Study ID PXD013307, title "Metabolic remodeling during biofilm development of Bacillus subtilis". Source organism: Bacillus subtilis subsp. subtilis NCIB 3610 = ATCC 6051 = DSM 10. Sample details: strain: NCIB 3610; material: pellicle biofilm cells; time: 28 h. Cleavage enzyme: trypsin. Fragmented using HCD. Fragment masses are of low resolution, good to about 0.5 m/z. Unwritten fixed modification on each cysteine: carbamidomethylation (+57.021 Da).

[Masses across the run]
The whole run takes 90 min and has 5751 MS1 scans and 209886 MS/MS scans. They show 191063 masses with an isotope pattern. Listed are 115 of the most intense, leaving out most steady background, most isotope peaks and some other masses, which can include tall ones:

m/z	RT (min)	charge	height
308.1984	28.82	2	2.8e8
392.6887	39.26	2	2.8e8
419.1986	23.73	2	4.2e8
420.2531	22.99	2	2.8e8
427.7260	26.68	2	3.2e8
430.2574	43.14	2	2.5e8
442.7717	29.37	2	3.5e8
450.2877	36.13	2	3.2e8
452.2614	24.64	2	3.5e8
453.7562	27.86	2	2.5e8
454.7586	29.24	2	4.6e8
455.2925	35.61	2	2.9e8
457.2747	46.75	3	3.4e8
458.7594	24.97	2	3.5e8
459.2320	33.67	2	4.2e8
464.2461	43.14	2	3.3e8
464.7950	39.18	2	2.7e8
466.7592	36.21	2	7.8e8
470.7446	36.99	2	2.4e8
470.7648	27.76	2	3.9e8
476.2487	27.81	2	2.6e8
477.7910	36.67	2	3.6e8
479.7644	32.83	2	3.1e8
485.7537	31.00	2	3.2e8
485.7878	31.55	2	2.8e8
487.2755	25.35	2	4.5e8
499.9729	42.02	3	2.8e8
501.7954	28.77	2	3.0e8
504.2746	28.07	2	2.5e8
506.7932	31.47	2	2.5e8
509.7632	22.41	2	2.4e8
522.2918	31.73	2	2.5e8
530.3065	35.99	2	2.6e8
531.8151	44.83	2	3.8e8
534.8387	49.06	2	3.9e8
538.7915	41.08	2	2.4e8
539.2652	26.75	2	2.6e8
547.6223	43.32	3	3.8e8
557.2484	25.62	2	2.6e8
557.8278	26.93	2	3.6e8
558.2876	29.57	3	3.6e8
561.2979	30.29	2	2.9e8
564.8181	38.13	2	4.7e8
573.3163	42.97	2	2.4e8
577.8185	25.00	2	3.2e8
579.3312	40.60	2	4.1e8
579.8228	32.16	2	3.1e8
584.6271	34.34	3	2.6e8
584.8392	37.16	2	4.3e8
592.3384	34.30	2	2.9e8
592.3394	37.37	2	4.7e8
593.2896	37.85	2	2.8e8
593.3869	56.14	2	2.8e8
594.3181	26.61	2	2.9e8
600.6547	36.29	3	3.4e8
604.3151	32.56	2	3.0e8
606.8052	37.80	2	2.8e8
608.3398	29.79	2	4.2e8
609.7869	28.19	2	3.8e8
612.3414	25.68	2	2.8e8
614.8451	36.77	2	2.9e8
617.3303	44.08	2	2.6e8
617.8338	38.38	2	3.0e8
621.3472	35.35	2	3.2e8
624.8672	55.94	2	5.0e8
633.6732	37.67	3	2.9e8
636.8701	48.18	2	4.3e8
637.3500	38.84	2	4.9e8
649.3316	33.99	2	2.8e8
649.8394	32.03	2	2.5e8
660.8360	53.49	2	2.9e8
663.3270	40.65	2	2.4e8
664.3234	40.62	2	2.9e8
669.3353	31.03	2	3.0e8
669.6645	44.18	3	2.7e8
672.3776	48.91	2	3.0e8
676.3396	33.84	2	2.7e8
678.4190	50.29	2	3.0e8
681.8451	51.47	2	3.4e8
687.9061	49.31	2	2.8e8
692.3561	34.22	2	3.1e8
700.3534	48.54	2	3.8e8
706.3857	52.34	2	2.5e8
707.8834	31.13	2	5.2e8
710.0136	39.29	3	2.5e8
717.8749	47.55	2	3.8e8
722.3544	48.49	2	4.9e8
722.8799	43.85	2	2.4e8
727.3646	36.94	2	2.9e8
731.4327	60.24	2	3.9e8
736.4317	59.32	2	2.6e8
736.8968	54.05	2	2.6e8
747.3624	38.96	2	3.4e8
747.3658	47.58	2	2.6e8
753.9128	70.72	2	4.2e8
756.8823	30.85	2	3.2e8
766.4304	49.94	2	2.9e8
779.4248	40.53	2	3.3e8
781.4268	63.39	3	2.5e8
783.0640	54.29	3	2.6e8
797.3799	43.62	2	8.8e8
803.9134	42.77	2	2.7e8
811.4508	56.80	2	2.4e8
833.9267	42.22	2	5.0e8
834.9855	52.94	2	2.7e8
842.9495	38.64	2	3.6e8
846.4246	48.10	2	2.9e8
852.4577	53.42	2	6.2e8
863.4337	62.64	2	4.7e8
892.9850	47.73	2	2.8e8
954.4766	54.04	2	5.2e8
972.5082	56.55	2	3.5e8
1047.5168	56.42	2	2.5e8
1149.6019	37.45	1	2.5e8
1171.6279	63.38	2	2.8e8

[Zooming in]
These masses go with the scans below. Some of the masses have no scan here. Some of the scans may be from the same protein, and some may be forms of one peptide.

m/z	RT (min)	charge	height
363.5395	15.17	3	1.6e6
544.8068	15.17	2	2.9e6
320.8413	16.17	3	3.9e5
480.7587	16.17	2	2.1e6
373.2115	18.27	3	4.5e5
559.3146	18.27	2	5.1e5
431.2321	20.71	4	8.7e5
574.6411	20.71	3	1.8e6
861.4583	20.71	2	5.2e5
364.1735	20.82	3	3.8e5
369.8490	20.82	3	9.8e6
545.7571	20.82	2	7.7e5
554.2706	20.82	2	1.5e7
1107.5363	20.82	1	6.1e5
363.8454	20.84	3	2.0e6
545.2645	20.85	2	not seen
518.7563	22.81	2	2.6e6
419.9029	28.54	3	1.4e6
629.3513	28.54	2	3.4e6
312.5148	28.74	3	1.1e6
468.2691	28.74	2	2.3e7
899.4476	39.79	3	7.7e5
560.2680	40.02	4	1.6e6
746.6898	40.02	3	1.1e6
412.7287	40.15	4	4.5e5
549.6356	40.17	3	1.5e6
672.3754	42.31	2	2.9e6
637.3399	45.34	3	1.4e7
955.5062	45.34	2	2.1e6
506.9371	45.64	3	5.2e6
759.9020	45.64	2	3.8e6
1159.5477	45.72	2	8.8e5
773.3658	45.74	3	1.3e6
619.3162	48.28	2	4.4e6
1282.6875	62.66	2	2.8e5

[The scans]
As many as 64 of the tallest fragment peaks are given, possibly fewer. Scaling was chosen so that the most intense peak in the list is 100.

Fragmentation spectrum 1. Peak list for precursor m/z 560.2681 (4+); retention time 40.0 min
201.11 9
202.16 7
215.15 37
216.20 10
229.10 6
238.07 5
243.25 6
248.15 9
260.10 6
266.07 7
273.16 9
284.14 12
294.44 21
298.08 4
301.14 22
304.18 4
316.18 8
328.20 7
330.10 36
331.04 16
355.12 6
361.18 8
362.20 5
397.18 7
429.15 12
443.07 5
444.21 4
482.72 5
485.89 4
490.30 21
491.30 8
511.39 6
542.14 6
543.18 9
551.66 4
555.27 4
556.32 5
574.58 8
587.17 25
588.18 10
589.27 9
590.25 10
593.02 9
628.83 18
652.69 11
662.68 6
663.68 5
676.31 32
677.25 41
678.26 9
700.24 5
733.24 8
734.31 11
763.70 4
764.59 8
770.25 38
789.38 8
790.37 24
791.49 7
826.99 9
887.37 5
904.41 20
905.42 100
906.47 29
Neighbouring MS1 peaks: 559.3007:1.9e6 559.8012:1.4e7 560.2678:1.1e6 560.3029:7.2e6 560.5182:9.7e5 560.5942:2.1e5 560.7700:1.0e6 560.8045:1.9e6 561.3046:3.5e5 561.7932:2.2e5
Assignments: 304.18 [y2 +ER] | 490.30 [y3 +W] | 587.17 [y4 +P] | 294.44 [y4^2] | 628.83 [y15^3] | 676.31 [y17^3 +AA] | 284.14 [b3 +(-17.03)-QTA] | 355.12 [b4 +A] | 770.25 [b14^2] | 266.07 [b3-H2O] | 652.69 [y16^3 or y10-H2O^2] | 491.30 [y3 M+1] | 588.18 [y4 M+1]
ID: (-17.03)-QTAAYGHFGRHDVDLPWER
Match confidence: almost certain
Protein: S-adenosylmethionine synthase (metK, P54419)

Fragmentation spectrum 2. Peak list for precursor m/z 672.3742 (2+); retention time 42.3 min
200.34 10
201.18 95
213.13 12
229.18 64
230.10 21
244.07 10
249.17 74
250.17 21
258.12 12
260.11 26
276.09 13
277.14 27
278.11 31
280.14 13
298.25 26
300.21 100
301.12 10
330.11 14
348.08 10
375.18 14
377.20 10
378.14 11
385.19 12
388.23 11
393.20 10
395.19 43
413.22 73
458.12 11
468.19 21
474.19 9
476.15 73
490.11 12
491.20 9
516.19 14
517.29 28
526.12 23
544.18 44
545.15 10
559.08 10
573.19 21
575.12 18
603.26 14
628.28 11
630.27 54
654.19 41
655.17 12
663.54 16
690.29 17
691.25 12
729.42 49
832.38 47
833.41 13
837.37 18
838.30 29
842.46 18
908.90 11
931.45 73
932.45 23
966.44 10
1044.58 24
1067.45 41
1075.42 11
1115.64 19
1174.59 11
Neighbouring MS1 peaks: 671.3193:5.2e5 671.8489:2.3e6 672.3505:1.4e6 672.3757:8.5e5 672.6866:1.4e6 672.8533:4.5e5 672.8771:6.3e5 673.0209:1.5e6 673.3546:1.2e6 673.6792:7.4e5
Assignments: 260.11 [y2 +IK] | 832.38 [y7] | 931.45 [y8 +V] | 1044.58 [y9 +I] | 1115.64 [y10 +A] | 229.18 [b2 +DI] | 300.21 [b3 +A] | 413.22 [b4 +I] | 395.19 [b4-H2O] | 201.18 [a2] | 385.19 [a4] | 663.54 [precursor-H2O^2] | 833.41 [y7 M+1] | 932.45 [y8 M+1]
ID: DIAIVTENEVIK
Match confidence: highly likely
Protein: N-acetylglucosamine-6-phosphate deacetylase (nagA, O34450)

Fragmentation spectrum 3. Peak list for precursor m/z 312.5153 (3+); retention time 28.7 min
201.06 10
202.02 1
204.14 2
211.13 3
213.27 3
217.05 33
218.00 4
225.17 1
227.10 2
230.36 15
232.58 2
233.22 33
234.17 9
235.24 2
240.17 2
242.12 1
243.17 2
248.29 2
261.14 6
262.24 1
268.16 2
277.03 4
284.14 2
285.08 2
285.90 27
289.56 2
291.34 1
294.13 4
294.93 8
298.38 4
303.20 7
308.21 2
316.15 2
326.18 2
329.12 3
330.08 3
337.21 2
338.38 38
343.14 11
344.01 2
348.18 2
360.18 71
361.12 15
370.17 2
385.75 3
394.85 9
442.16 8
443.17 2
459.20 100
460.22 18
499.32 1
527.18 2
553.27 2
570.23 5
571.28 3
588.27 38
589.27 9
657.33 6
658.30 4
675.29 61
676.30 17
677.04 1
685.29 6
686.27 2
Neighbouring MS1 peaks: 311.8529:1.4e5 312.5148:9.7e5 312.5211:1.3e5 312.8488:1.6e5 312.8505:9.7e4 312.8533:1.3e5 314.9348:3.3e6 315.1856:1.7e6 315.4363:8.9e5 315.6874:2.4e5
Assignments: 459.20 [y4] | 588.27 [y5 +E] | 294.93 [y5^2] | 675.29 [y6 +S] | 394.85 [y7^2 +L] | 261.14 [b2 +M(+15.99)L] | 303.20 [b5^2 +SEK] | 442.16 [y4-NH3] | 570.23 [y5-H2O] | 657.33 [y6-H2O] | 230.36 [y4^2 or b4-H2O^2] | 338.38 [y6^2 or b6^2] | 443.17 [y4-NH3 M+1] | 460.22 [y4 M+1] | 589.27 [y5 M+1]
ID: M(+15.99)LSEKALK
Match confidence: highly likely
Protein: Cytosine-specific methyltransferase (P5633_11805, A0AAX3RF66)

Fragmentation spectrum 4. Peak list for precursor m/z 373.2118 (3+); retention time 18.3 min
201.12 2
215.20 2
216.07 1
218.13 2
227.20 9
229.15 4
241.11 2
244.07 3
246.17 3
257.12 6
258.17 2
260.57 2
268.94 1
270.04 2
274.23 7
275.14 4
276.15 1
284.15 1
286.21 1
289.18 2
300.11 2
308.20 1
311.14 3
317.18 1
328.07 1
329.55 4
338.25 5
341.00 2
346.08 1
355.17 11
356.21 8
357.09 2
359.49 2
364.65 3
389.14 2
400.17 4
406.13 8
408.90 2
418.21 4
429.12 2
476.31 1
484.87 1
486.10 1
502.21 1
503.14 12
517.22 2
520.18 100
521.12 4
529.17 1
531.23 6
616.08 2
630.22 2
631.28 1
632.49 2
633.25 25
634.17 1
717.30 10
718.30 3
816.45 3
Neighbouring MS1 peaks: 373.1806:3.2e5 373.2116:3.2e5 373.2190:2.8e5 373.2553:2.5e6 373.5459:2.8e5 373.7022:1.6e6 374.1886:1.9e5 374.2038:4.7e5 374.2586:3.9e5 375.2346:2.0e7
Assignments: 244.07 [y2 +PK] | 400.17 [y3 +R] | 630.22 [y5 +TE] | 717.30 [y6 +S] | 816.45 [y7 +V] | 503.14 [y9^2 +ST] | 227.20 [y2-NH3] | 631.28 [y5 M+1]
ID: ISTVSTERPK
Match confidence: almost certain
Protein: N-acetylglucosamine-6-phosphate deacetylase (nagA, O34450)

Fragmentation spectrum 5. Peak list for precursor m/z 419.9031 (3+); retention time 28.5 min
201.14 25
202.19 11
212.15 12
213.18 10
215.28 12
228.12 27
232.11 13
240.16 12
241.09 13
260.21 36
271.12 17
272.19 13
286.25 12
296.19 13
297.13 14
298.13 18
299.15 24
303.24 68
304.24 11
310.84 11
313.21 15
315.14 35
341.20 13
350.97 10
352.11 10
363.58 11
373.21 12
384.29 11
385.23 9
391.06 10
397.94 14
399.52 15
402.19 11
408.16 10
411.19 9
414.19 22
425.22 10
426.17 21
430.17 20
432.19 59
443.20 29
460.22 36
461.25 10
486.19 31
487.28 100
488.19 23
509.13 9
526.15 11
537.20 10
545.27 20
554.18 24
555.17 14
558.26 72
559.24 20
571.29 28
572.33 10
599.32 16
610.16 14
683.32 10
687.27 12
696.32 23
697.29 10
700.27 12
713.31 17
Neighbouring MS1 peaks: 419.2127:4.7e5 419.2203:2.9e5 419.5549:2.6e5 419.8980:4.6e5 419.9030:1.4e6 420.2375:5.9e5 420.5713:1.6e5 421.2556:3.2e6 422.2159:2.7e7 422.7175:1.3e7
Assignments: 260.21 [y2 +IK] | 373.21 [y3 +L] | 430.17 [y4 +G] | 487.28 [y5 +G] | 558.26 [y6 +A] | 687.27 [y7 +E] | 408.16 [y8^2 +Q] | 315.14 [b2 +KW] | 571.29 [b4 +QQ] | 286.25 [b4^2] | 700.27 [b5 +E] | 297.13 [b2-H2O] | 298.13 [b2-NH3] | 425.22 [b3-H2O] | 426.17 [b3-NH3] | 443.20 [b3 or b8^2] | 488.19 [y5 M+1] | 559.24 [y6 M+1] | 572.33 [b4 M+1]
ID: KWQQEAGGLIK
Match confidence: almost certain
Protein: N-acetylglucosamine-6-phosphate deacetylase (nagA, O34450)

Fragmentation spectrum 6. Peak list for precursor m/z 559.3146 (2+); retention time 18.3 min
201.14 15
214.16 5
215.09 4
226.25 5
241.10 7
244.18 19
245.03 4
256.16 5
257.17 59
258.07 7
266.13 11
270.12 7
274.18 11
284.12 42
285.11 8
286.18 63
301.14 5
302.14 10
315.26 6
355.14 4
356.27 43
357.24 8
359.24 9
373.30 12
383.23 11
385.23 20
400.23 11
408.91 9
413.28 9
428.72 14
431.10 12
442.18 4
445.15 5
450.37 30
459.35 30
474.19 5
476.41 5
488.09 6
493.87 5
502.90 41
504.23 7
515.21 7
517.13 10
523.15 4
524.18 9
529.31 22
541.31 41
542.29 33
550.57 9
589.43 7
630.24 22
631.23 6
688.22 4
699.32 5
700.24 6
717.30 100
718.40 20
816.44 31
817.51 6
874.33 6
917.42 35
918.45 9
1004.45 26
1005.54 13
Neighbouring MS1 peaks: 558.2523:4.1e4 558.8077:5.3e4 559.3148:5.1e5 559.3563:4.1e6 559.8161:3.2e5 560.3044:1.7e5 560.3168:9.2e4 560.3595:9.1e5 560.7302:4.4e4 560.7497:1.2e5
The same neutral mass as scan 4, at another charge and at about the same time. Shared peaks include that scan's y2, y3, y5, y6, y7 and y9^2.
Assignments: 244.18 [y2 +PK] | 400.23 [y3 +R] | 529.31 [y4 +E] | 630.24 [y5 +T] | 717.30 [y6 +S] | 359.24 [y6^2] | 816.44 [y7 +V] | 408.91 [y7^2] | 917.42 [y8 +T] | 459.35 [y8^2] | 1004.45 [y9 +S] | 502.90 [y9^2] | 201.14 [b2 +IS] | 302.14 [b3 +T] | 488.09 [b5 +VS] | 589.43 [b6 +T] | 874.33 [b8 +ER] | 226.25 [y2-H2O] | 699.32 [y6-H2O] | 284.12 [b3-H2O] | 274.18 [a3] | 373.30 [a4] | 383.23 [b4-H2O or y3-NH3] | 550.57 [precursor-H2O^2] | 631.23 [y5 M+1] | 817.51 [y7 M+1] | 918.45 [y8 M+1] | 1005.54 [y9 M+1]
ID: ISTVSTERPK
Match confidence: almost certain
Protein: N-acetylglucosamine-6-phosphate deacetylase (nagA, O34450)

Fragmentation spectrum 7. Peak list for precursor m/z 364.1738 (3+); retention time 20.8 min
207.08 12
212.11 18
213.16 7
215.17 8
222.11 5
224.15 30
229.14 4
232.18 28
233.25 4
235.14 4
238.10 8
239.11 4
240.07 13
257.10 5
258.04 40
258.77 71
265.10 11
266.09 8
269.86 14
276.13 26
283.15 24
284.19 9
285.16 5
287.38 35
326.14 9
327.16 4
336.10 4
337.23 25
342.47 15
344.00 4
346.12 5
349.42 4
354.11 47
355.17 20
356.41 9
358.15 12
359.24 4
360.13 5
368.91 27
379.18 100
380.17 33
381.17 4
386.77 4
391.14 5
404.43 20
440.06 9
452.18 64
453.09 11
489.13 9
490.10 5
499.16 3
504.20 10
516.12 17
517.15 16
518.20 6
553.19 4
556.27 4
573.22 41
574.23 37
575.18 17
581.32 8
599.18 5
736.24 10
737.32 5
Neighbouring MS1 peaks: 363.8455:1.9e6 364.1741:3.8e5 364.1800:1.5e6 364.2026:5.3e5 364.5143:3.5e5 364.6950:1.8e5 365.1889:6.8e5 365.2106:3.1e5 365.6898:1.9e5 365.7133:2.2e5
Assignments: 232.18 [y2 +GR] | 379.18 [y3 +F] | 516.12 [y4 +H] | 258.77 [y4^2] | 573.22 [y5 +G] | 287.38 [y5^2] | 736.24 [y6 +Y] | 368.91 [y6^2] | 404.43 [y7^2 +A] | 499.16 [y4-NH3] | 556.27 [y5-NH3] | 358.15 [precursor-H2O^3] | 380.17 [y3 M+1] | 737.32 [y6 M+1]
ID: (-17.03)-QTAAYGHFGR
Match confidence: almost certain
Protein: S-adenosylmethionine synthase (metK, P54419)

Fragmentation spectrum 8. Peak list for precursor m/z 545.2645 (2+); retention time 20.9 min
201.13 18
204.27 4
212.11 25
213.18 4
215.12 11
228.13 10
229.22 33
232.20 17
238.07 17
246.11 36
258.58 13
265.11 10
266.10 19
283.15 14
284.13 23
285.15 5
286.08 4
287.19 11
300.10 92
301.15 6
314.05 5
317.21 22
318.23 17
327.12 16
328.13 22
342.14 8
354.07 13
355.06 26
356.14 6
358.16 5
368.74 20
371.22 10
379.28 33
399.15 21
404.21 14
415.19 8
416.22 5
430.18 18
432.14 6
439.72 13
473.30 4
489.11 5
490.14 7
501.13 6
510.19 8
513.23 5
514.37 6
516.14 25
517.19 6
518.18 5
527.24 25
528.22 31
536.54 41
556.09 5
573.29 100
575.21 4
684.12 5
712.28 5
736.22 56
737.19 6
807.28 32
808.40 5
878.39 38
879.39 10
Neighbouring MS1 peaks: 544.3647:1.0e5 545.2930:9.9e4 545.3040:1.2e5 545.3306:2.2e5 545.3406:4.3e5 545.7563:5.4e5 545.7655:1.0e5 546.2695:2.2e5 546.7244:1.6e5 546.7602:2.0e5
Relative to scan 7, the neutral mass is about 0.99 Da lighter. The peaks in common include that scan's y2, y3, y4, y5, y5^2, y6, y6^2 and y7^2.
Assignments: 232.20 [y2 +GR] | 379.28 [y3 +F] | 516.14 [y4 +H] | 573.29 [y5 +G] | 287.19 [y5^2] | 736.22 [y6 +Y] | 368.74 [y6^2] | 807.28 [y7 +A] | 404.21 [y7^2] | 878.39 [y8 +A] | 439.72 [y8^2] | 212.11 [b2 +QT(-18.01)] | 283.15 [b3 +A] | 354.07 [b4 +A] | 215.12 [y2-NH3] | 265.11 [b3-H2O] | 266.10 [b3-NH3] | 536.54 [precursor-H2O^2] | 737.19 [y6 M+1] | 808.40 [y7 M+1] | 879.39 [y8 M+1]
ID: QT(-18.01)AAYGHFGR
Match confidence: more likely than not
Protein: S-adenosylmethionine synthase (metK, P54419), if the peptide is right

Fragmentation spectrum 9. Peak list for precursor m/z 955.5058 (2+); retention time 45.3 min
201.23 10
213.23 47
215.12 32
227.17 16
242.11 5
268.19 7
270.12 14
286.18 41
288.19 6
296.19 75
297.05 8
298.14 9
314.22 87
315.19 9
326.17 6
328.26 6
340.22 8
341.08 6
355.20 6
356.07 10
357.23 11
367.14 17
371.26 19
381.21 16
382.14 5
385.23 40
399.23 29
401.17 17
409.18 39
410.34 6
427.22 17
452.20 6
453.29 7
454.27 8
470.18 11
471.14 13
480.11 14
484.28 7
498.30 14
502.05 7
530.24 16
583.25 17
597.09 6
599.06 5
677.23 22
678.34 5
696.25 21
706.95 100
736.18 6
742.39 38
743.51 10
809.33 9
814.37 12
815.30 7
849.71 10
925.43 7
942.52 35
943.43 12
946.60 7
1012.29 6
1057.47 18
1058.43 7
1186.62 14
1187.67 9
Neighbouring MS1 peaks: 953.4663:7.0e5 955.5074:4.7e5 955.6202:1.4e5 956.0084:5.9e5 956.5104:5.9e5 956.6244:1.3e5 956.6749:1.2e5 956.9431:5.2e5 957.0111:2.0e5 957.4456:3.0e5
Assignments: 288.19 [y2 +IR] | 401.17 [y3 +L] | 530.24 [y4 +E] | 677.23 [y5 +F] | 814.37 [y6 +H] | 942.52 [y7 +Q] | 1057.47 [y8 +D] | 1186.62 [y9 +E] | 706.95 [y11^2 +PE] | 742.39 [y12^2 +A] | 849.71 [y14^2 +TL] | 213.23 [b2 +IV] | 314.22 [b3 +T] | 427.22 [b4 +L] | 498.30 [b5 +A] | 270.12 [y2-H2O] | 925.43 [y7-NH3] | 296.19 [b3-H2O] | 409.18 [b4-H2O] | 480.11 [b5-H2O] | 286.18 [a3] | 399.23 [a4] | 470.18 [a5] | 696.25 [a7] | 946.60 [precursor-H2O^2] | 410.34 [b4-H2O M+1] | 678.34 [y5 M+1] | 815.30 [y6 M+1] | 943.43 [y7 M+1] | 1058.43 [y8 M+1] | 1187.67 [y9 M+1]
ID: IVTLAPEEDQHFELIR
Match confidence: almost certain
Protein: N-acetylglucosamine-6-phosphate deacetylase (nagA, O34450)

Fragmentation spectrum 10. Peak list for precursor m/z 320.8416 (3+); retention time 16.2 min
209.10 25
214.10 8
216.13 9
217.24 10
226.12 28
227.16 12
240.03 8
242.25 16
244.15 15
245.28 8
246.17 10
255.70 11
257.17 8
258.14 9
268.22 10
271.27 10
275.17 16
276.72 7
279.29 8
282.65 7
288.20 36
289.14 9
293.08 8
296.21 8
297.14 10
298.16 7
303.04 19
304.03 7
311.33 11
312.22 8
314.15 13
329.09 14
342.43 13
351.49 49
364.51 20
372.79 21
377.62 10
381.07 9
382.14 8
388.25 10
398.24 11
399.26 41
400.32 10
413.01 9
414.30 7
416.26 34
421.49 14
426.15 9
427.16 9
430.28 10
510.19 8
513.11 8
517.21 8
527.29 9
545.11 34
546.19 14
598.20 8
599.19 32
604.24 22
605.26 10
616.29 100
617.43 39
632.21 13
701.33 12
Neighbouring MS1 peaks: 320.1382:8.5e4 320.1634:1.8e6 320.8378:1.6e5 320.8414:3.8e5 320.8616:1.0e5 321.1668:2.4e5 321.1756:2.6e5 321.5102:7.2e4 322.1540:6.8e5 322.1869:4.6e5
Assignments: 288.20 [y2 +LR] | 416.26 [y3 +Q] | 616.29 [y5 +AE] | 372.79 [y6^2 +K] | 430.28 [y7^2 +D] | 545.11 [b5 or y4] | 617.43 [y5 M+1]
ID: TDKAEQLR
Match confidence: almost certain
Protein: S-adenosylmethionine synthase (metK, P54419)

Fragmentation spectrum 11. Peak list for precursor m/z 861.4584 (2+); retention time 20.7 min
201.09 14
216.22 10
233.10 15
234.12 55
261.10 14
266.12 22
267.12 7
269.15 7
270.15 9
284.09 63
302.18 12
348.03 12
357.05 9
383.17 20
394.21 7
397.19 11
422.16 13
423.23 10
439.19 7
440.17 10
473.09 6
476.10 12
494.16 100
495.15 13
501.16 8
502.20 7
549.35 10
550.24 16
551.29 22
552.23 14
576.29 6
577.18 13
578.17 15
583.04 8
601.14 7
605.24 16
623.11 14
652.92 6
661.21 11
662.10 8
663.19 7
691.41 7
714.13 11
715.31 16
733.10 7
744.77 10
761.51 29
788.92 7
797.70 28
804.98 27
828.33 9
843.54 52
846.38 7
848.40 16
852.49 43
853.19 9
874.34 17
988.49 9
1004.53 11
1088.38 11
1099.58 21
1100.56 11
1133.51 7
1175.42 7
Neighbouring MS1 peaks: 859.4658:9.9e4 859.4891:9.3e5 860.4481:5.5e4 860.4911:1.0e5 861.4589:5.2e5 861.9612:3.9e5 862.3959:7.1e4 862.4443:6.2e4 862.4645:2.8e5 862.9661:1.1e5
Compared with scan 6, this peptide measures about 604.29 Da heavier. The peaks in common include scan 6's b2, b3 and b8. Shifted by that mass, divided by the ion's charge: scan 6's y2 to 848.40 (y7 here), y3 to 1004.53 (y8 here), y4 to 1133.51 (y9 here), y6^2 to 661.21 (y11^2 here), y8^2 to 761.51 (y13^2 here).
Assignments: 234.12 [y2 +SK] | 397.19 [y3 +Y] | 494.16 [y4 +P] | 623.11 [y5 +E] | 848.40 [y7 +PK] | 1004.53 [y8 +R] | 1133.51 [y9 +E] | 661.21 [y11^2 +ST] | 761.51 [y13^2 +TV] | 804.98 [y14^2 +S] | 201.09 [b2 +IS] | 302.18 [b3 +T] | 874.34 [b8] | 1099.58 [b10 +PK] | 550.24 [b10^2] | 605.24 [y5-H2O] | 284.09 [b3-H2O] | 383.17 [b4-H2O] | 846.38 [a8] | 852.49 [precursor-H2O^2] | 495.15 [y4 M+1] | 1100.56 [b10 M+1]
ID: ISTVSTERPKEPYSK
Match confidence: almost certain
Protein: N-acetylglucosamine-6-phosphate deacetylase (nagA, O34450)

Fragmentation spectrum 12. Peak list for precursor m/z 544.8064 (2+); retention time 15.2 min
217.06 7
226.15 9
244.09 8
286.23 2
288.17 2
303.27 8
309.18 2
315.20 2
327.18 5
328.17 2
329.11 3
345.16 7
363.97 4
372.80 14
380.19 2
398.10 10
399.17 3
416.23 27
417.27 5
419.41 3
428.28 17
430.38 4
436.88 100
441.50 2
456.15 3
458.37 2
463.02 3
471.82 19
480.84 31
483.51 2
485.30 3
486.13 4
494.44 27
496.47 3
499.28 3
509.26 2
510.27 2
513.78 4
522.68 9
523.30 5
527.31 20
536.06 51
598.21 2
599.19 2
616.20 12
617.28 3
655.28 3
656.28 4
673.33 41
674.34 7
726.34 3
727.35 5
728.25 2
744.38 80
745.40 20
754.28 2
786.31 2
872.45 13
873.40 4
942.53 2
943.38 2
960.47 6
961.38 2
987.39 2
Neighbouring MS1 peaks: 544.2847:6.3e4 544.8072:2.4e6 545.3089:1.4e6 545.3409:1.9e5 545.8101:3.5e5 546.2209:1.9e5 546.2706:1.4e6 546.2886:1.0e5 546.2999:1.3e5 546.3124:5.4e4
Against scan 10, the neutral mass is about 128.10 Da heavier. Moved by the same mass, divided by the ion's charge: that scan's y5 to 744.38 (y6 here), y6^2 to 436.88 (y7^2 here), y7^2 to 494.44 (y8^2 here).
Assignments: 303.27 [y2 +RK] | 673.33 [y5 +EQL] | 744.38 [y6 +A] | 372.80 [y6^2] | 872.45 [y7 +K] | 436.88 [y7^2] | 494.44 [y8^2 +D] | 217.06 [b2 +TD] | 345.16 [b3 +K] | 786.31 [b7] | 942.53 [b8 +R] | 471.82 [b8^2] | 286.23 [y2-NH3] | 726.34 [y6-H2O] | 727.35 [y6-NH3] | 327.18 [b3-H2O] | 398.10 [b4-H2O] | 416.23 [y3 or b4] | 527.31 [y4-NH3 or b5-H2O] | 536.06 [precursor-H2O^2] | 674.34 [y5 M+1] | 728.25 [y6-NH3 M+1] | 745.40 [y6 M+1] | 873.40 [y7 M+1]
ID: TDKAEQLRK
Match confidence: almost certain
Protein: S-adenosylmethionine synthase (metK, P54419)

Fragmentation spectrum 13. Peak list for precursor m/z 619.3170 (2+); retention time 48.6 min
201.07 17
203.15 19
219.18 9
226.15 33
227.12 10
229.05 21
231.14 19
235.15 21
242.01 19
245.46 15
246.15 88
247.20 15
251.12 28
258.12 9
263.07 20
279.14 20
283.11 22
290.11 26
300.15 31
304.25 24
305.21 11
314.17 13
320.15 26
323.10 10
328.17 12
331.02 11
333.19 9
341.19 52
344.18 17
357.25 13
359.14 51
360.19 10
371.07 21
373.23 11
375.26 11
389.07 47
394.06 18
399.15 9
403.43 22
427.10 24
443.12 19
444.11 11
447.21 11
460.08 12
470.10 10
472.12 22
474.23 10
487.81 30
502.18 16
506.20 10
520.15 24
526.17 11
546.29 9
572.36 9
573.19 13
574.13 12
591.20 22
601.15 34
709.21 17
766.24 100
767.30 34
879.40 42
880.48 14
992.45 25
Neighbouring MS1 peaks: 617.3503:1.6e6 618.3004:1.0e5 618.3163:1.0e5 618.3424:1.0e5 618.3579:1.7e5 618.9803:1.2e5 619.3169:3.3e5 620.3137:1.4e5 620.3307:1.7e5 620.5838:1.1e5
Assignments: 304.25 [y2 +ER] | 546.29 [y4 +IE] | 709.21 [y5 +Y] | 766.24 [y6 +G] | 879.40 [y7 +I] | 992.45 [y8 +L] | 246.15 [b2 +MN] | 359.14 [b3 +L] | 472.12 [b4 +I] | 229.05 [b2-NH3] | 341.19 [b3-H2O] | 331.02 [a3] | 360.19 [b3 M+1] | 767.30 [y6 M+1] | 880.48 [y7 M+1]
ID: MNLIGYIEER
Match confidence: almost certain
Protein: Uncharacterized protein YnaE (ynaE, P94483)

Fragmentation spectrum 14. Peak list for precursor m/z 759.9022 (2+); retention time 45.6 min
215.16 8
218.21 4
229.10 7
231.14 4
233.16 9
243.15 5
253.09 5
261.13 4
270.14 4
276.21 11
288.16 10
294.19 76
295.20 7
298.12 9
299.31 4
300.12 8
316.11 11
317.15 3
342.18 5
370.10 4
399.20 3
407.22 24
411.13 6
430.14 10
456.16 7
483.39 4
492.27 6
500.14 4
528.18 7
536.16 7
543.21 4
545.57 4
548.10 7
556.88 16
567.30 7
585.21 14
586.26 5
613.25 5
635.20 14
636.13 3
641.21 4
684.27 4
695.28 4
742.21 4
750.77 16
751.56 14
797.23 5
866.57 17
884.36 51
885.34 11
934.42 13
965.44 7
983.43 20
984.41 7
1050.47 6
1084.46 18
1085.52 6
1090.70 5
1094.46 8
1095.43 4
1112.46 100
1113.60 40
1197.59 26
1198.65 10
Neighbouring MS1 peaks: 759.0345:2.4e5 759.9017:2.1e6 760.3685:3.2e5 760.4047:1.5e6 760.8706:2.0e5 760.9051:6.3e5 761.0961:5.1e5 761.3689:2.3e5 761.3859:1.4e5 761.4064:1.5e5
Assignments: 294.19 [y2 +FK] | 407.22 [y3 +L] | 536.16 [y4 +E] | 635.20 [y5 +V] | 934.42 [y8 +PSD] | 695.28 [y11^2 +WIR] | 316.11 [b2 +EW] | 585.21 [b4 +IR] | 884.36 [b7 +PSD] | 983.43 [b8 +V] | 1112.46 [b9 +E] | 556.88 [b9^2] | 276.21 [y2-H2O] | 298.12 [b2-H2O] | 411.13 [b3-H2O] | 567.30 [b4-H2O] | 965.44 [b8-H2O] | 1094.46 [b9-H2O] | 288.16 [a2] | 1084.46 [a9] | 1197.59 [a10] | 750.77 [precursor-H2O^2] | 586.26 [b4 M+1] | 636.13 [y5 M+1] | 885.34 [b7 M+1] | 984.41 [b8 M+1] | 1113.60 [b9 M+1]
ID: EWIRPSDVELFK
Match confidence: almost certain
Protein: N-acetylglucosamine-6-phosphate deacetylase (nagA, O34450)

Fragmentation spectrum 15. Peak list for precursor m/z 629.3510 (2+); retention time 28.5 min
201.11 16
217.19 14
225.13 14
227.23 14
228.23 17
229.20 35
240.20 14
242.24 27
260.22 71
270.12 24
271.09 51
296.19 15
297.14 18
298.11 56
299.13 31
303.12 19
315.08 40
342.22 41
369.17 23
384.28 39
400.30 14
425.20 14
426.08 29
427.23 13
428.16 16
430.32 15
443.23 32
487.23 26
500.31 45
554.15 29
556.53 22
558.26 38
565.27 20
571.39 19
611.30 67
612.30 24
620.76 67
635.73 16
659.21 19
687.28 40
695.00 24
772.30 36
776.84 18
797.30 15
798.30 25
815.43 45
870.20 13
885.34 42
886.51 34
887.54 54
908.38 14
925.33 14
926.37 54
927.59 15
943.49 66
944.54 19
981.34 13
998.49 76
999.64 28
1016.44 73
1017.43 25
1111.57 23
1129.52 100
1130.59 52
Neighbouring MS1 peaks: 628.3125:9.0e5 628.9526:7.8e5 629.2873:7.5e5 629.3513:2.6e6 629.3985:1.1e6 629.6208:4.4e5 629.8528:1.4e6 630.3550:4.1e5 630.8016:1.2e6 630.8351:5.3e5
The same neutral mass as scan 5, at another charge and at about the same time. Shared peaks include that scan's b2, b4, y2, y4, y5, y6 and y7.
Assignments: 260.22 [y2 +IK] | 430.32 [y4 +GL] | 487.23 [y5 +G] | 558.26 [y6 +A] | 687.28 [y7 +E] | 815.43 [y8 +Q] | 943.49 [y9 +Q] | 1129.52 [y10 +W] | 565.27 [y10^2] | 315.08 [b2 +KW] | 443.23 [b3 +Q] | 571.39 [b4 +Q] | 885.34 [b8] | 998.49 [b9 +L] | 1111.57 [b10 +I] | 242.24 [y2-H2O] | 297.14 [b2-H2O] | 298.11 [b2-NH3] | 425.20 [b3-H2O] | 426.08 [b3-NH3] | 554.15 [b4-NH3] | 981.34 [b9-NH3] | 944.54 [y9 M+1] | 999.64 [b9 M+1] | 1130.59 [y10 M+1]
ID: KWQQEAGGLIK
Match confidence: almost certain
Protein: N-acetylglucosamine-6-phosphate deacetylase (nagA, O34450)

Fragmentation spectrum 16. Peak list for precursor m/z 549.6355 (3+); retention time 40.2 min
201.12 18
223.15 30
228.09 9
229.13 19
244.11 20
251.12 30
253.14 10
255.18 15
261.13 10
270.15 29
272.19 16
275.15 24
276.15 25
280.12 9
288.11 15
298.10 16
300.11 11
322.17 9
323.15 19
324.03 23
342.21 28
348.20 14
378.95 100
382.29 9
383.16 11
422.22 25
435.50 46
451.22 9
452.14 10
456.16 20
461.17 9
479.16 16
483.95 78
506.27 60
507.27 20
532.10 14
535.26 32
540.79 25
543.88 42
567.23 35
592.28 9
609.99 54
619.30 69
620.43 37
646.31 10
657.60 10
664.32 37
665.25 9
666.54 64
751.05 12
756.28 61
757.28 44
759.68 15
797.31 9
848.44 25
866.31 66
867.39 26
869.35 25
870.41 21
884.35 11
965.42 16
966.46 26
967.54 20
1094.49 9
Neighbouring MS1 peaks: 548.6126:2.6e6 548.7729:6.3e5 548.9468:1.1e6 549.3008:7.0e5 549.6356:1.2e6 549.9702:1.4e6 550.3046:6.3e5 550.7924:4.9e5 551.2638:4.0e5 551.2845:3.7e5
Against scan 14, this peptide measures about 128.09 Da heavier. Shared peaks include scan 14's b7. Shifted by that mass, divided by the ion's charge: that scan's y2 to 422.22 (y3 here), y3 to 535.26 (y4 here), y4 to 664.32 (y5 here), y11^2 to 759.68 (y12^2 here).
Assignments: 275.15 [y2 +KK] | 422.22 [y3 +F] | 535.26 [y4 +L] | 664.32 [y5 +E] | 382.29 [y6^2 +V] | 965.42 [y8 +SD] | 532.10 [y9^2 +P] | 609.99 [y10^2 +R] | 666.54 [y11^2 +I] | 759.68 [y12^2 +W] | 884.35 [b7] | 646.31 [y5-H2O] | 298.10 [b2-H2O] | 567.23 [b4-H2O] | 1094.49 [b9-H2O] | 288.11 [a2] | 543.88 [precursor-H2O^3] | 665.25 [y5 M+1]
ID: EWIRPSDVELFKK
Match confidence: almost certain
Protein: N-acetylglucosamine-6-phosphate deacetylase (nagA, O34450)

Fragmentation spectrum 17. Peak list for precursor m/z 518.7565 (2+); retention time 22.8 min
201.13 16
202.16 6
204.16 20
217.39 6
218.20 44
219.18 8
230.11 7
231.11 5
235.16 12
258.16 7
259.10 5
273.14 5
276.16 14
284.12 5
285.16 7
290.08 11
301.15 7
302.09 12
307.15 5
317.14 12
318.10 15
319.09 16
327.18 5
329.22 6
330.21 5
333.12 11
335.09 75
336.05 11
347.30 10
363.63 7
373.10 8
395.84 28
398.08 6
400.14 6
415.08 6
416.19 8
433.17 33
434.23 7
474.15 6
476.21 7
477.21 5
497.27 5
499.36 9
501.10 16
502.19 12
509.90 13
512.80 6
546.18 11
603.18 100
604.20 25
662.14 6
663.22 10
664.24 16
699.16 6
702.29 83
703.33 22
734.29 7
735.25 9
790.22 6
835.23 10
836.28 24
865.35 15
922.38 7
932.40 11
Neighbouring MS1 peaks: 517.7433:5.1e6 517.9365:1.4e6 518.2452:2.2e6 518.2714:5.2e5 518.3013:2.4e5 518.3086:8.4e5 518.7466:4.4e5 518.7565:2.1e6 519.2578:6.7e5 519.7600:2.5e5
Assignments: 204.16 [y2 +GK] | 319.09 [y3 +D] | 433.17 [y4 +N] | 546.18 [y5 +I] | 603.18 [y6 +G] | 702.29 [y7 +V] | 865.35 [y8 +Y] | 922.38 [y9 +G] | 335.09 [b3 +NGY] | 301.15 [y3-H2O] | 415.08 [y4-H2O] | 317.14 [b3-H2O] | 318.10 [b3-NH3] | 474.15 [b5-NH3] | 307.15 [a3] | 302.09 [y3-NH3 or y6^2] | 416.19 [b4-H2O or y4-NH3] | 509.90 [precursor-H2O^2] | 703.33 [y7 M+1]
ID: NGYVGINDGK
Match confidence: almost certain
Protein: N-acetylglucosamine-6-phosphate deacetylase (nagA, O34450)

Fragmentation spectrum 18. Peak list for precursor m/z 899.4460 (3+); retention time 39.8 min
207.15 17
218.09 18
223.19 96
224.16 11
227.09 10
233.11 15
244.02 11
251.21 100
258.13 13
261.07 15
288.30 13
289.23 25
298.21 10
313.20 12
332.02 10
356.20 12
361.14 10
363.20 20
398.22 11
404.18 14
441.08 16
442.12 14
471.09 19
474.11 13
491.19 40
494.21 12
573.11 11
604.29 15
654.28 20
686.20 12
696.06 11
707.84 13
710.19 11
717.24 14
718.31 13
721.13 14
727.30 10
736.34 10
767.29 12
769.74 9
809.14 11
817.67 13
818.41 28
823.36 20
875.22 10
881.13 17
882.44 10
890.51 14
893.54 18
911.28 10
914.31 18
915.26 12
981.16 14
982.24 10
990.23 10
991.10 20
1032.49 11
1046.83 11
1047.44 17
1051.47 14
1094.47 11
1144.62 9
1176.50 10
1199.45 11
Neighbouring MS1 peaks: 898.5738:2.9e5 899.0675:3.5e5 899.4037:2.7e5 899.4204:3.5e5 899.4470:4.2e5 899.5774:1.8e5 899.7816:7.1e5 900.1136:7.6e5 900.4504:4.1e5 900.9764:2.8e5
Assignments: 218.09 [y2 +AK] | 289.23 [y3 +A] | 404.18 [y4 +D] | 491.19 [y5 +S] | 604.29 [y6 +L] | 717.24 [y7 +L] | 1176.50 [y12] | 707.84 [y14^2 +HT] | 736.34 [y15^2 +G] | 881.13 [y18^2 +ASM] | 251.21 [b2 +HL] | 494.21 [b4 +KD] | 823.36 [b7 +ESI] | 818.41 [b15^2] | 911.28 [b17^2 +AD] | 1047.44 [b20^2 +SAL] | 233.11 [b2-H2O] | 223.19 [a2] | 710.19 [b13^2 or b6] | 1094.47 [b10 or b21-H2O^2] | 893.54 [precursor-H2O^3]
ID: HLKDESIIASMGHTDADSALLSDAAK
Match confidence: almost certain
Protein: N-acetylglucosamine-6-phosphate deacetylase (nagA, O34450)

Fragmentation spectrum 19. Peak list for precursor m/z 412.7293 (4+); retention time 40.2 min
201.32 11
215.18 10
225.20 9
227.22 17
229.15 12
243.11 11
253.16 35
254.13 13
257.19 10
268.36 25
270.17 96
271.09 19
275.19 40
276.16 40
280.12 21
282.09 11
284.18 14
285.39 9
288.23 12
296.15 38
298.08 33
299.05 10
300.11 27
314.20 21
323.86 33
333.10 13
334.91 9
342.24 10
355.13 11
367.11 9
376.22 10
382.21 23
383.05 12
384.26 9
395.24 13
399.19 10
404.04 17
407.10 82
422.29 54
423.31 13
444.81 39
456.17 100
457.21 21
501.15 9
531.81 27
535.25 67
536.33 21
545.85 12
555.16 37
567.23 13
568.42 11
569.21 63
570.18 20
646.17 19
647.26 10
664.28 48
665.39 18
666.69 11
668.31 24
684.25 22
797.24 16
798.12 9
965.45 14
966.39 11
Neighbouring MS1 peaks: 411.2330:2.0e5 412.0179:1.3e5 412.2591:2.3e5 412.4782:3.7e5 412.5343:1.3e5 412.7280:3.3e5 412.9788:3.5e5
Assignments: 275.19 [y2 +KK] | 422.29 [y3 +F] | 535.25 [y4 +L] | 268.36 [y4^2] | 664.28 [y5 +E] | 382.21 [y6^2 +V] | 965.45 [y8 +SD] | 531.81 [y9^2 +P] | 407.10 [y10^3 +R] | 666.69 [y11^2 +I] | 444.81 [y11^3] | 257.19 [y2-H2O] | 298.08 [b2-H2O] | 567.23 [b4-H2O] | 423.31 [y3 M+1] | 536.33 [y4 M+1] | 665.39 [y5 M+1]
ID: EWIRPSDVELFKK picked at isotope +1
Match confidence: almost certain
Protein: N-acetylglucosamine-6-phosphate deacetylase (nagA, O34450)

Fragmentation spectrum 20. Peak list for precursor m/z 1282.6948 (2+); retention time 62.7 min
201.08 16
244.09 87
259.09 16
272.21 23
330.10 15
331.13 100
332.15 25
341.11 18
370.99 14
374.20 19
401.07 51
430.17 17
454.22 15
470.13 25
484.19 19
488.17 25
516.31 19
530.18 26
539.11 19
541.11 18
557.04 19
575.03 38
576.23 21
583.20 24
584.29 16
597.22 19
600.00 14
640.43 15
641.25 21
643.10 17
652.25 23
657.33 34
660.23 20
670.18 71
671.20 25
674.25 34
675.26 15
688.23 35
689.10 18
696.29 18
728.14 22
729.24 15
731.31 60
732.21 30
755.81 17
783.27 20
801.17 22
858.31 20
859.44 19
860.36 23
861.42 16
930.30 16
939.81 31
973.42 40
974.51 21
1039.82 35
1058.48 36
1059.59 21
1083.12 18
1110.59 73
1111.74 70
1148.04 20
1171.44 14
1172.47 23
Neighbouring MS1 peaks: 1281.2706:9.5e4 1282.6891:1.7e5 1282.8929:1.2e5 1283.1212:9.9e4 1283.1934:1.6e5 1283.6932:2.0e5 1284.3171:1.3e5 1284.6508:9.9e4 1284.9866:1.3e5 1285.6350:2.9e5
Assignments: 331.13 [y3 +SPK] | 430.17 [y4 +V] | 674.25 [y6 +PF] | 731.31 [y7 +G] | 860.36 [y8 +E] | 973.42 [y9 +L] | 1110.59 [y10 +H] | 401.07 [b4] | 488.17 [b5 +S] | 575.03 [b6 +S] | 688.23 [b7 +L] | 858.31 [b9 +LG] | 1058.48 [b11 +AE] | 1171.44 [b12 +L] | 657.33 [y6-NH3] | 470.13 [b5-H2O] | 670.18 [b7-H2O] | 783.27 [b8-H2O] | 660.23 [a7] | 244.09 [y2 or a3] | 671.20 [b7-H2O M+1] | 675.26 [y6 M+1] | 689.10 [b7 M+1] | 732.21 [y7 M+1] | 974.51 [y9 M+1] | 1059.59 [b11 M+1]
ID: AAEESSLLGAELLGIHLEGPFVSPK
Match confidence: highly likely
Protein: N-acetylglucosamine-6-phosphate deacetylase (nagA, O34450)

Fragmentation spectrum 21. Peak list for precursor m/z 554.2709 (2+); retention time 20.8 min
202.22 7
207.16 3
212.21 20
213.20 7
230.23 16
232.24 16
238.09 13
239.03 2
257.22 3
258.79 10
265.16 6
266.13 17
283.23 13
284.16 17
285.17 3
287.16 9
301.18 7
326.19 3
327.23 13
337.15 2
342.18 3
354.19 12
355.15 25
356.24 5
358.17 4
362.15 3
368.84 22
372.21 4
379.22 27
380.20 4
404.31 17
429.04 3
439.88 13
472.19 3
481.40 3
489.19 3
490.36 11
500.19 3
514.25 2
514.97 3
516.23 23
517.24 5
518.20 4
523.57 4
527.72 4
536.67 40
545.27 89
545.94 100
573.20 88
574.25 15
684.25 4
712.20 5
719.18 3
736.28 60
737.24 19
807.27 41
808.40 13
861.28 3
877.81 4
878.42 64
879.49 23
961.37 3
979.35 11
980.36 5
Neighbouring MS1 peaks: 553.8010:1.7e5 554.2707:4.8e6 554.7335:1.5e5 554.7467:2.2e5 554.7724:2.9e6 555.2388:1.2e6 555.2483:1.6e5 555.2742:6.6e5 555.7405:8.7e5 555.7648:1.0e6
Compared with scan 7, this peptide measures about 17.03 Da heavier. The peaks in common include scan 7's y2, y3, y4, y5, y5^2, y6, y6^2 and y7^2.
Assignments: 232.24 [y2 +GR] | 379.22 [y3 +F] | 516.23 [y4 +H] | 573.20 [y5 +G] | 287.16 [y5^2] | 736.28 [y6 +Y] | 368.84 [y6^2] | 807.27 [y7 +A] | 404.31 [y7^2] | 878.42 [y8 +A] | 439.88 [y8^2] | 979.35 [y9 +T] | 490.36 [y9^2] | 230.23 [b2 +QT] | 301.18 [b3 +A] | 372.21 [b4 +A] | 362.15 [y3-NH3] | 961.37 [y9-H2O] | 212.21 [b2-H2O] | 283.23 [b3-H2O] | 284.16 [b3-NH3] | 354.19 [b4-H2O] | 355.15 [b4-NH3] | 712.20 [b7-NH3] | 202.22 [a2] | 545.27 [precursor-H2O^2] | 356.24 [b4-NH3 M+1] | 380.20 [y3 M+1] | 737.24 [y6 M+1] | 808.40 [y7 M+1] | 879.49 [y8 M+1] | 980.36 [y9 M+1]
ID: QTAAYGHFGR
Match confidence: almost certain
Protein: S-adenosylmethionine synthase (metK, P54419)

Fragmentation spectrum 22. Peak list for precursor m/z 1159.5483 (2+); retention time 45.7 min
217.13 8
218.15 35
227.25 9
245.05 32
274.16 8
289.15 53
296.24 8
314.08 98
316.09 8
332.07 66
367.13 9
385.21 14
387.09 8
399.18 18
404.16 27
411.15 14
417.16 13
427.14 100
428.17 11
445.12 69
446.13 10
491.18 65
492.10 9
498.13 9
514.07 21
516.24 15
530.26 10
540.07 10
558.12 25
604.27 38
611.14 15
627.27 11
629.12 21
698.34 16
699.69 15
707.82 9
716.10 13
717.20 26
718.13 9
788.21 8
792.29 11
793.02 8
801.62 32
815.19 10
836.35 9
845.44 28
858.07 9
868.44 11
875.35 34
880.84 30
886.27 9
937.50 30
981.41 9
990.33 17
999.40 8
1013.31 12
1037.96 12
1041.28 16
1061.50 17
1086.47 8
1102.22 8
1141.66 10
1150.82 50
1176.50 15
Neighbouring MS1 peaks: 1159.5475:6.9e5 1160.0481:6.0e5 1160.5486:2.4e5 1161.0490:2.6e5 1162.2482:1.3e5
Relative to scan 18, the neutral mass is about 378.23 Da lighter. The peaks in common include scan 18's y2, y3, y4, y5, y6, y12, y14^2 and y18^2. Shifted by that mass: that scan's b7 to 445.12 (b4 here).
Assignments: 218.15 [y2 +AK] | 289.15 [y3 +A] | 404.16 [y4 +D] | 491.18 [y5 +S] | 604.27 [y6 +L] | 875.35 [y9 +SAL] | 990.33 [y10 +D] | 1061.50 [y11 +A] | 1176.50 [y12 +D] | 707.82 [y14^2 +HT] | 845.44 [y17^2 +SMG] | 880.84 [y18^2 +A] | 937.50 [y19^2 +I] | 1102.22 [y22^2 +ESI] | 245.05 [b2 +DE] | 332.07 [b3 +S] | 445.12 [b4 +I] | 558.12 [b5 +I] | 1041.28 [b10] | 387.09 [y4-NH3] | 314.08 [b3-H2O] | 427.14 [b4-H2O] | 698.34 [b7-H2O] | 886.27 [b9-H2O] | 417.16 [a4] | 530.26 [a5] | 1013.31 [a10] | 629.12 [b6 or b12^2] | 801.62 [y16^2 or b16^2] | 1150.82 [precursor-H2O^2] | 428.17 [b4-H2O M+1] | 446.13 [b4 M+1] | 492.10 [y5 M+1]
ID: DESIIASMGHTDADSALLSDAAK
Match confidence: almost certain
Protein: N-acetylglucosamine-6-phosphate deacetylase (nagA, O34450)

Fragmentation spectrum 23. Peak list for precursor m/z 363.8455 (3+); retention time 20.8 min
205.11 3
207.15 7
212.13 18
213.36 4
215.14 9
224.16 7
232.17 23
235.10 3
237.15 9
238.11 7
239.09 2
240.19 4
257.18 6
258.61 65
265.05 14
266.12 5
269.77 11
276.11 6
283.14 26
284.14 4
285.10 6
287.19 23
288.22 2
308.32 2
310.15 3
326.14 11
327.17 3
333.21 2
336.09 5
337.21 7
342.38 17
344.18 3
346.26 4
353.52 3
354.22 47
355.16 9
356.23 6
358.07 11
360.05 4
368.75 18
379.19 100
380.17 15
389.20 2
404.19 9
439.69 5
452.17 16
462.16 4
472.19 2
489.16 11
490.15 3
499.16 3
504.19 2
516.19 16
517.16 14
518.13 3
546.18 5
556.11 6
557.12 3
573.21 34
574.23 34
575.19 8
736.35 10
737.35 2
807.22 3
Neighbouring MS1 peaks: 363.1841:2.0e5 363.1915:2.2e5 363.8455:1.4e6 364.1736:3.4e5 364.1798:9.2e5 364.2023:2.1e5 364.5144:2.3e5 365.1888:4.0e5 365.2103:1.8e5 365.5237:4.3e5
Relative to scan 21, the neutral mass is about 18.01 Da lighter. Recurring here: that scan's y3, y4, y5, y5^2, y6, y6^2, y7^2 and y8^2. Shifted by that mass: that scan's b2 to 212.13, b3 to 283.14, b4 to 354.22.
Assignments: 232.17 [y2 +GR] | 379.19 [y3 +F] | 516.19 [y4 +H] | 573.21 [y5 +G] | 287.19 [y5^2] | 736.35 [y6 +Y] | 368.75 [y6^2] | 404.19 [y7^2 +A] | 439.69 [y8^2 +A] | 212.13 [b2 +QT(-18.01)] | 283.14 [b3 +A] | 354.22 [b4 +A] | 215.14 [y2-NH3] | 265.05 [b3-H2O] | 326.14 [a4] | 358.07 [precursor-H2O^3] | 355.16 [b4 M+1] | 380.17 [y3 M+1] | 737.35 [y6 M+1]
ID: QT(-18.01)AAYGHFGR
Match confidence: more likely than not
Protein: S-adenosylmethionine synthase (metK, P54419), if the peptide is right

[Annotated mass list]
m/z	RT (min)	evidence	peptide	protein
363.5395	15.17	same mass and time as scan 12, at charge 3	TDKAEQLRK	metK
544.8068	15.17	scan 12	TDKAEQLRK	metK
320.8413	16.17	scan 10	TDKAEQLR	metK
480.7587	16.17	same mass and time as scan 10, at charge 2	TDKAEQLR	metK
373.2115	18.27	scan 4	ISTVSTERPK	nagA
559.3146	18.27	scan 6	ISTVSTERPK	nagA
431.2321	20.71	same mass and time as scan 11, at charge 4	ISTVSTERPKEPYSK	nagA
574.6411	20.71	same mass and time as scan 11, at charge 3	ISTVSTERPKEPYSK	nagA
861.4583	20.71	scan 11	ISTVSTERPKEPYSK	nagA
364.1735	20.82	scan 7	(-17.03)-QTAAYGHFGR	metK
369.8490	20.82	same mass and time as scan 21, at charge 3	QTAAYGHFGR	metK
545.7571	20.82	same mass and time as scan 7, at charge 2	(-17.03)-QTAAYGHFGR	metK
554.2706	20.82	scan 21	QTAAYGHFGR	metK
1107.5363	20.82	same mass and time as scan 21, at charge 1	QTAAYGHFGR	metK
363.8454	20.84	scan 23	QT(-18.01)AAYGHFGR (uncertain)	metK, if the peptide is right
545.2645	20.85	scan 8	QT(-18.01)AAYGHFGR (uncertain)	metK, if the peptide is right
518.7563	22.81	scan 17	NGYVGINDGK	nagA
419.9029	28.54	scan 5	KWQQEAGGLIK	nagA
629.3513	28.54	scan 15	KWQQEAGGLIK	nagA
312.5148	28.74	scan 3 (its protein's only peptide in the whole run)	M(+15.99)LSEKALK	Cytosine-specific methyltransferase (A0AAX3RF66) (rests on one peptide)
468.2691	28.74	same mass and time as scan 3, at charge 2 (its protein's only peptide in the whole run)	M(+15.99)LSEKALK	Cytosine-specific methyltransferase (A0AAX3RF66) (rests on one peptide)
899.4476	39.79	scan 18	HLKDESIIASMGHTDADSALLSDAAK	nagA
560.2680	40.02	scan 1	(-17.03)-QTAAYGHFGRHDVDLPWER	metK
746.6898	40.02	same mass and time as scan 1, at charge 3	(-17.03)-QTAAYGHFGRHDVDLPWER	metK
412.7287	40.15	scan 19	EWIRPSDVELFKK picked at isotope +1	nagA
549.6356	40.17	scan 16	EWIRPSDVELFKK	nagA
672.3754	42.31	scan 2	DIAIVTENEVIK	nagA
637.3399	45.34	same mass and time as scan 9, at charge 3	IVTLAPEEDQHFELIR	nagA
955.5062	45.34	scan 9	IVTLAPEEDQHFELIR	nagA
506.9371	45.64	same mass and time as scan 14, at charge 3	EWIRPSDVELFK	nagA
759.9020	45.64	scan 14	EWIRPSDVELFK	nagA
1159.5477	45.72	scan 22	DESIIASMGHTDADSALLSDAAK	nagA
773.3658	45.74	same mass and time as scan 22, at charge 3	DESIIASMGHTDADSALLSDAAK	nagA
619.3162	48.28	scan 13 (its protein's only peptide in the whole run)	MNLIGYIEER	ynaE (rests on one peptide)
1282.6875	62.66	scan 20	AAEESSLLGAELLGIHLEGPFVSPK	nagA

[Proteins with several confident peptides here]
- Scans 1, 7, 10, 12 and 21: 4 peptides of S-adenosylmethionine synthase (metK, P54419). These scans cover residues 368-395 of its 400 residues. Scans 8 and 23 may belong here too.
- Scans 2, 4, 5, 6, 9, 11, 14, 15, 16, 17, 18, 19, 20 and 22: 11 peptides of N-acetylglucosamine-6-phosphate deacetylase (nagA, O34450). These scans cover residues 9-45, 119-143 and 151-215 of its 396 residues.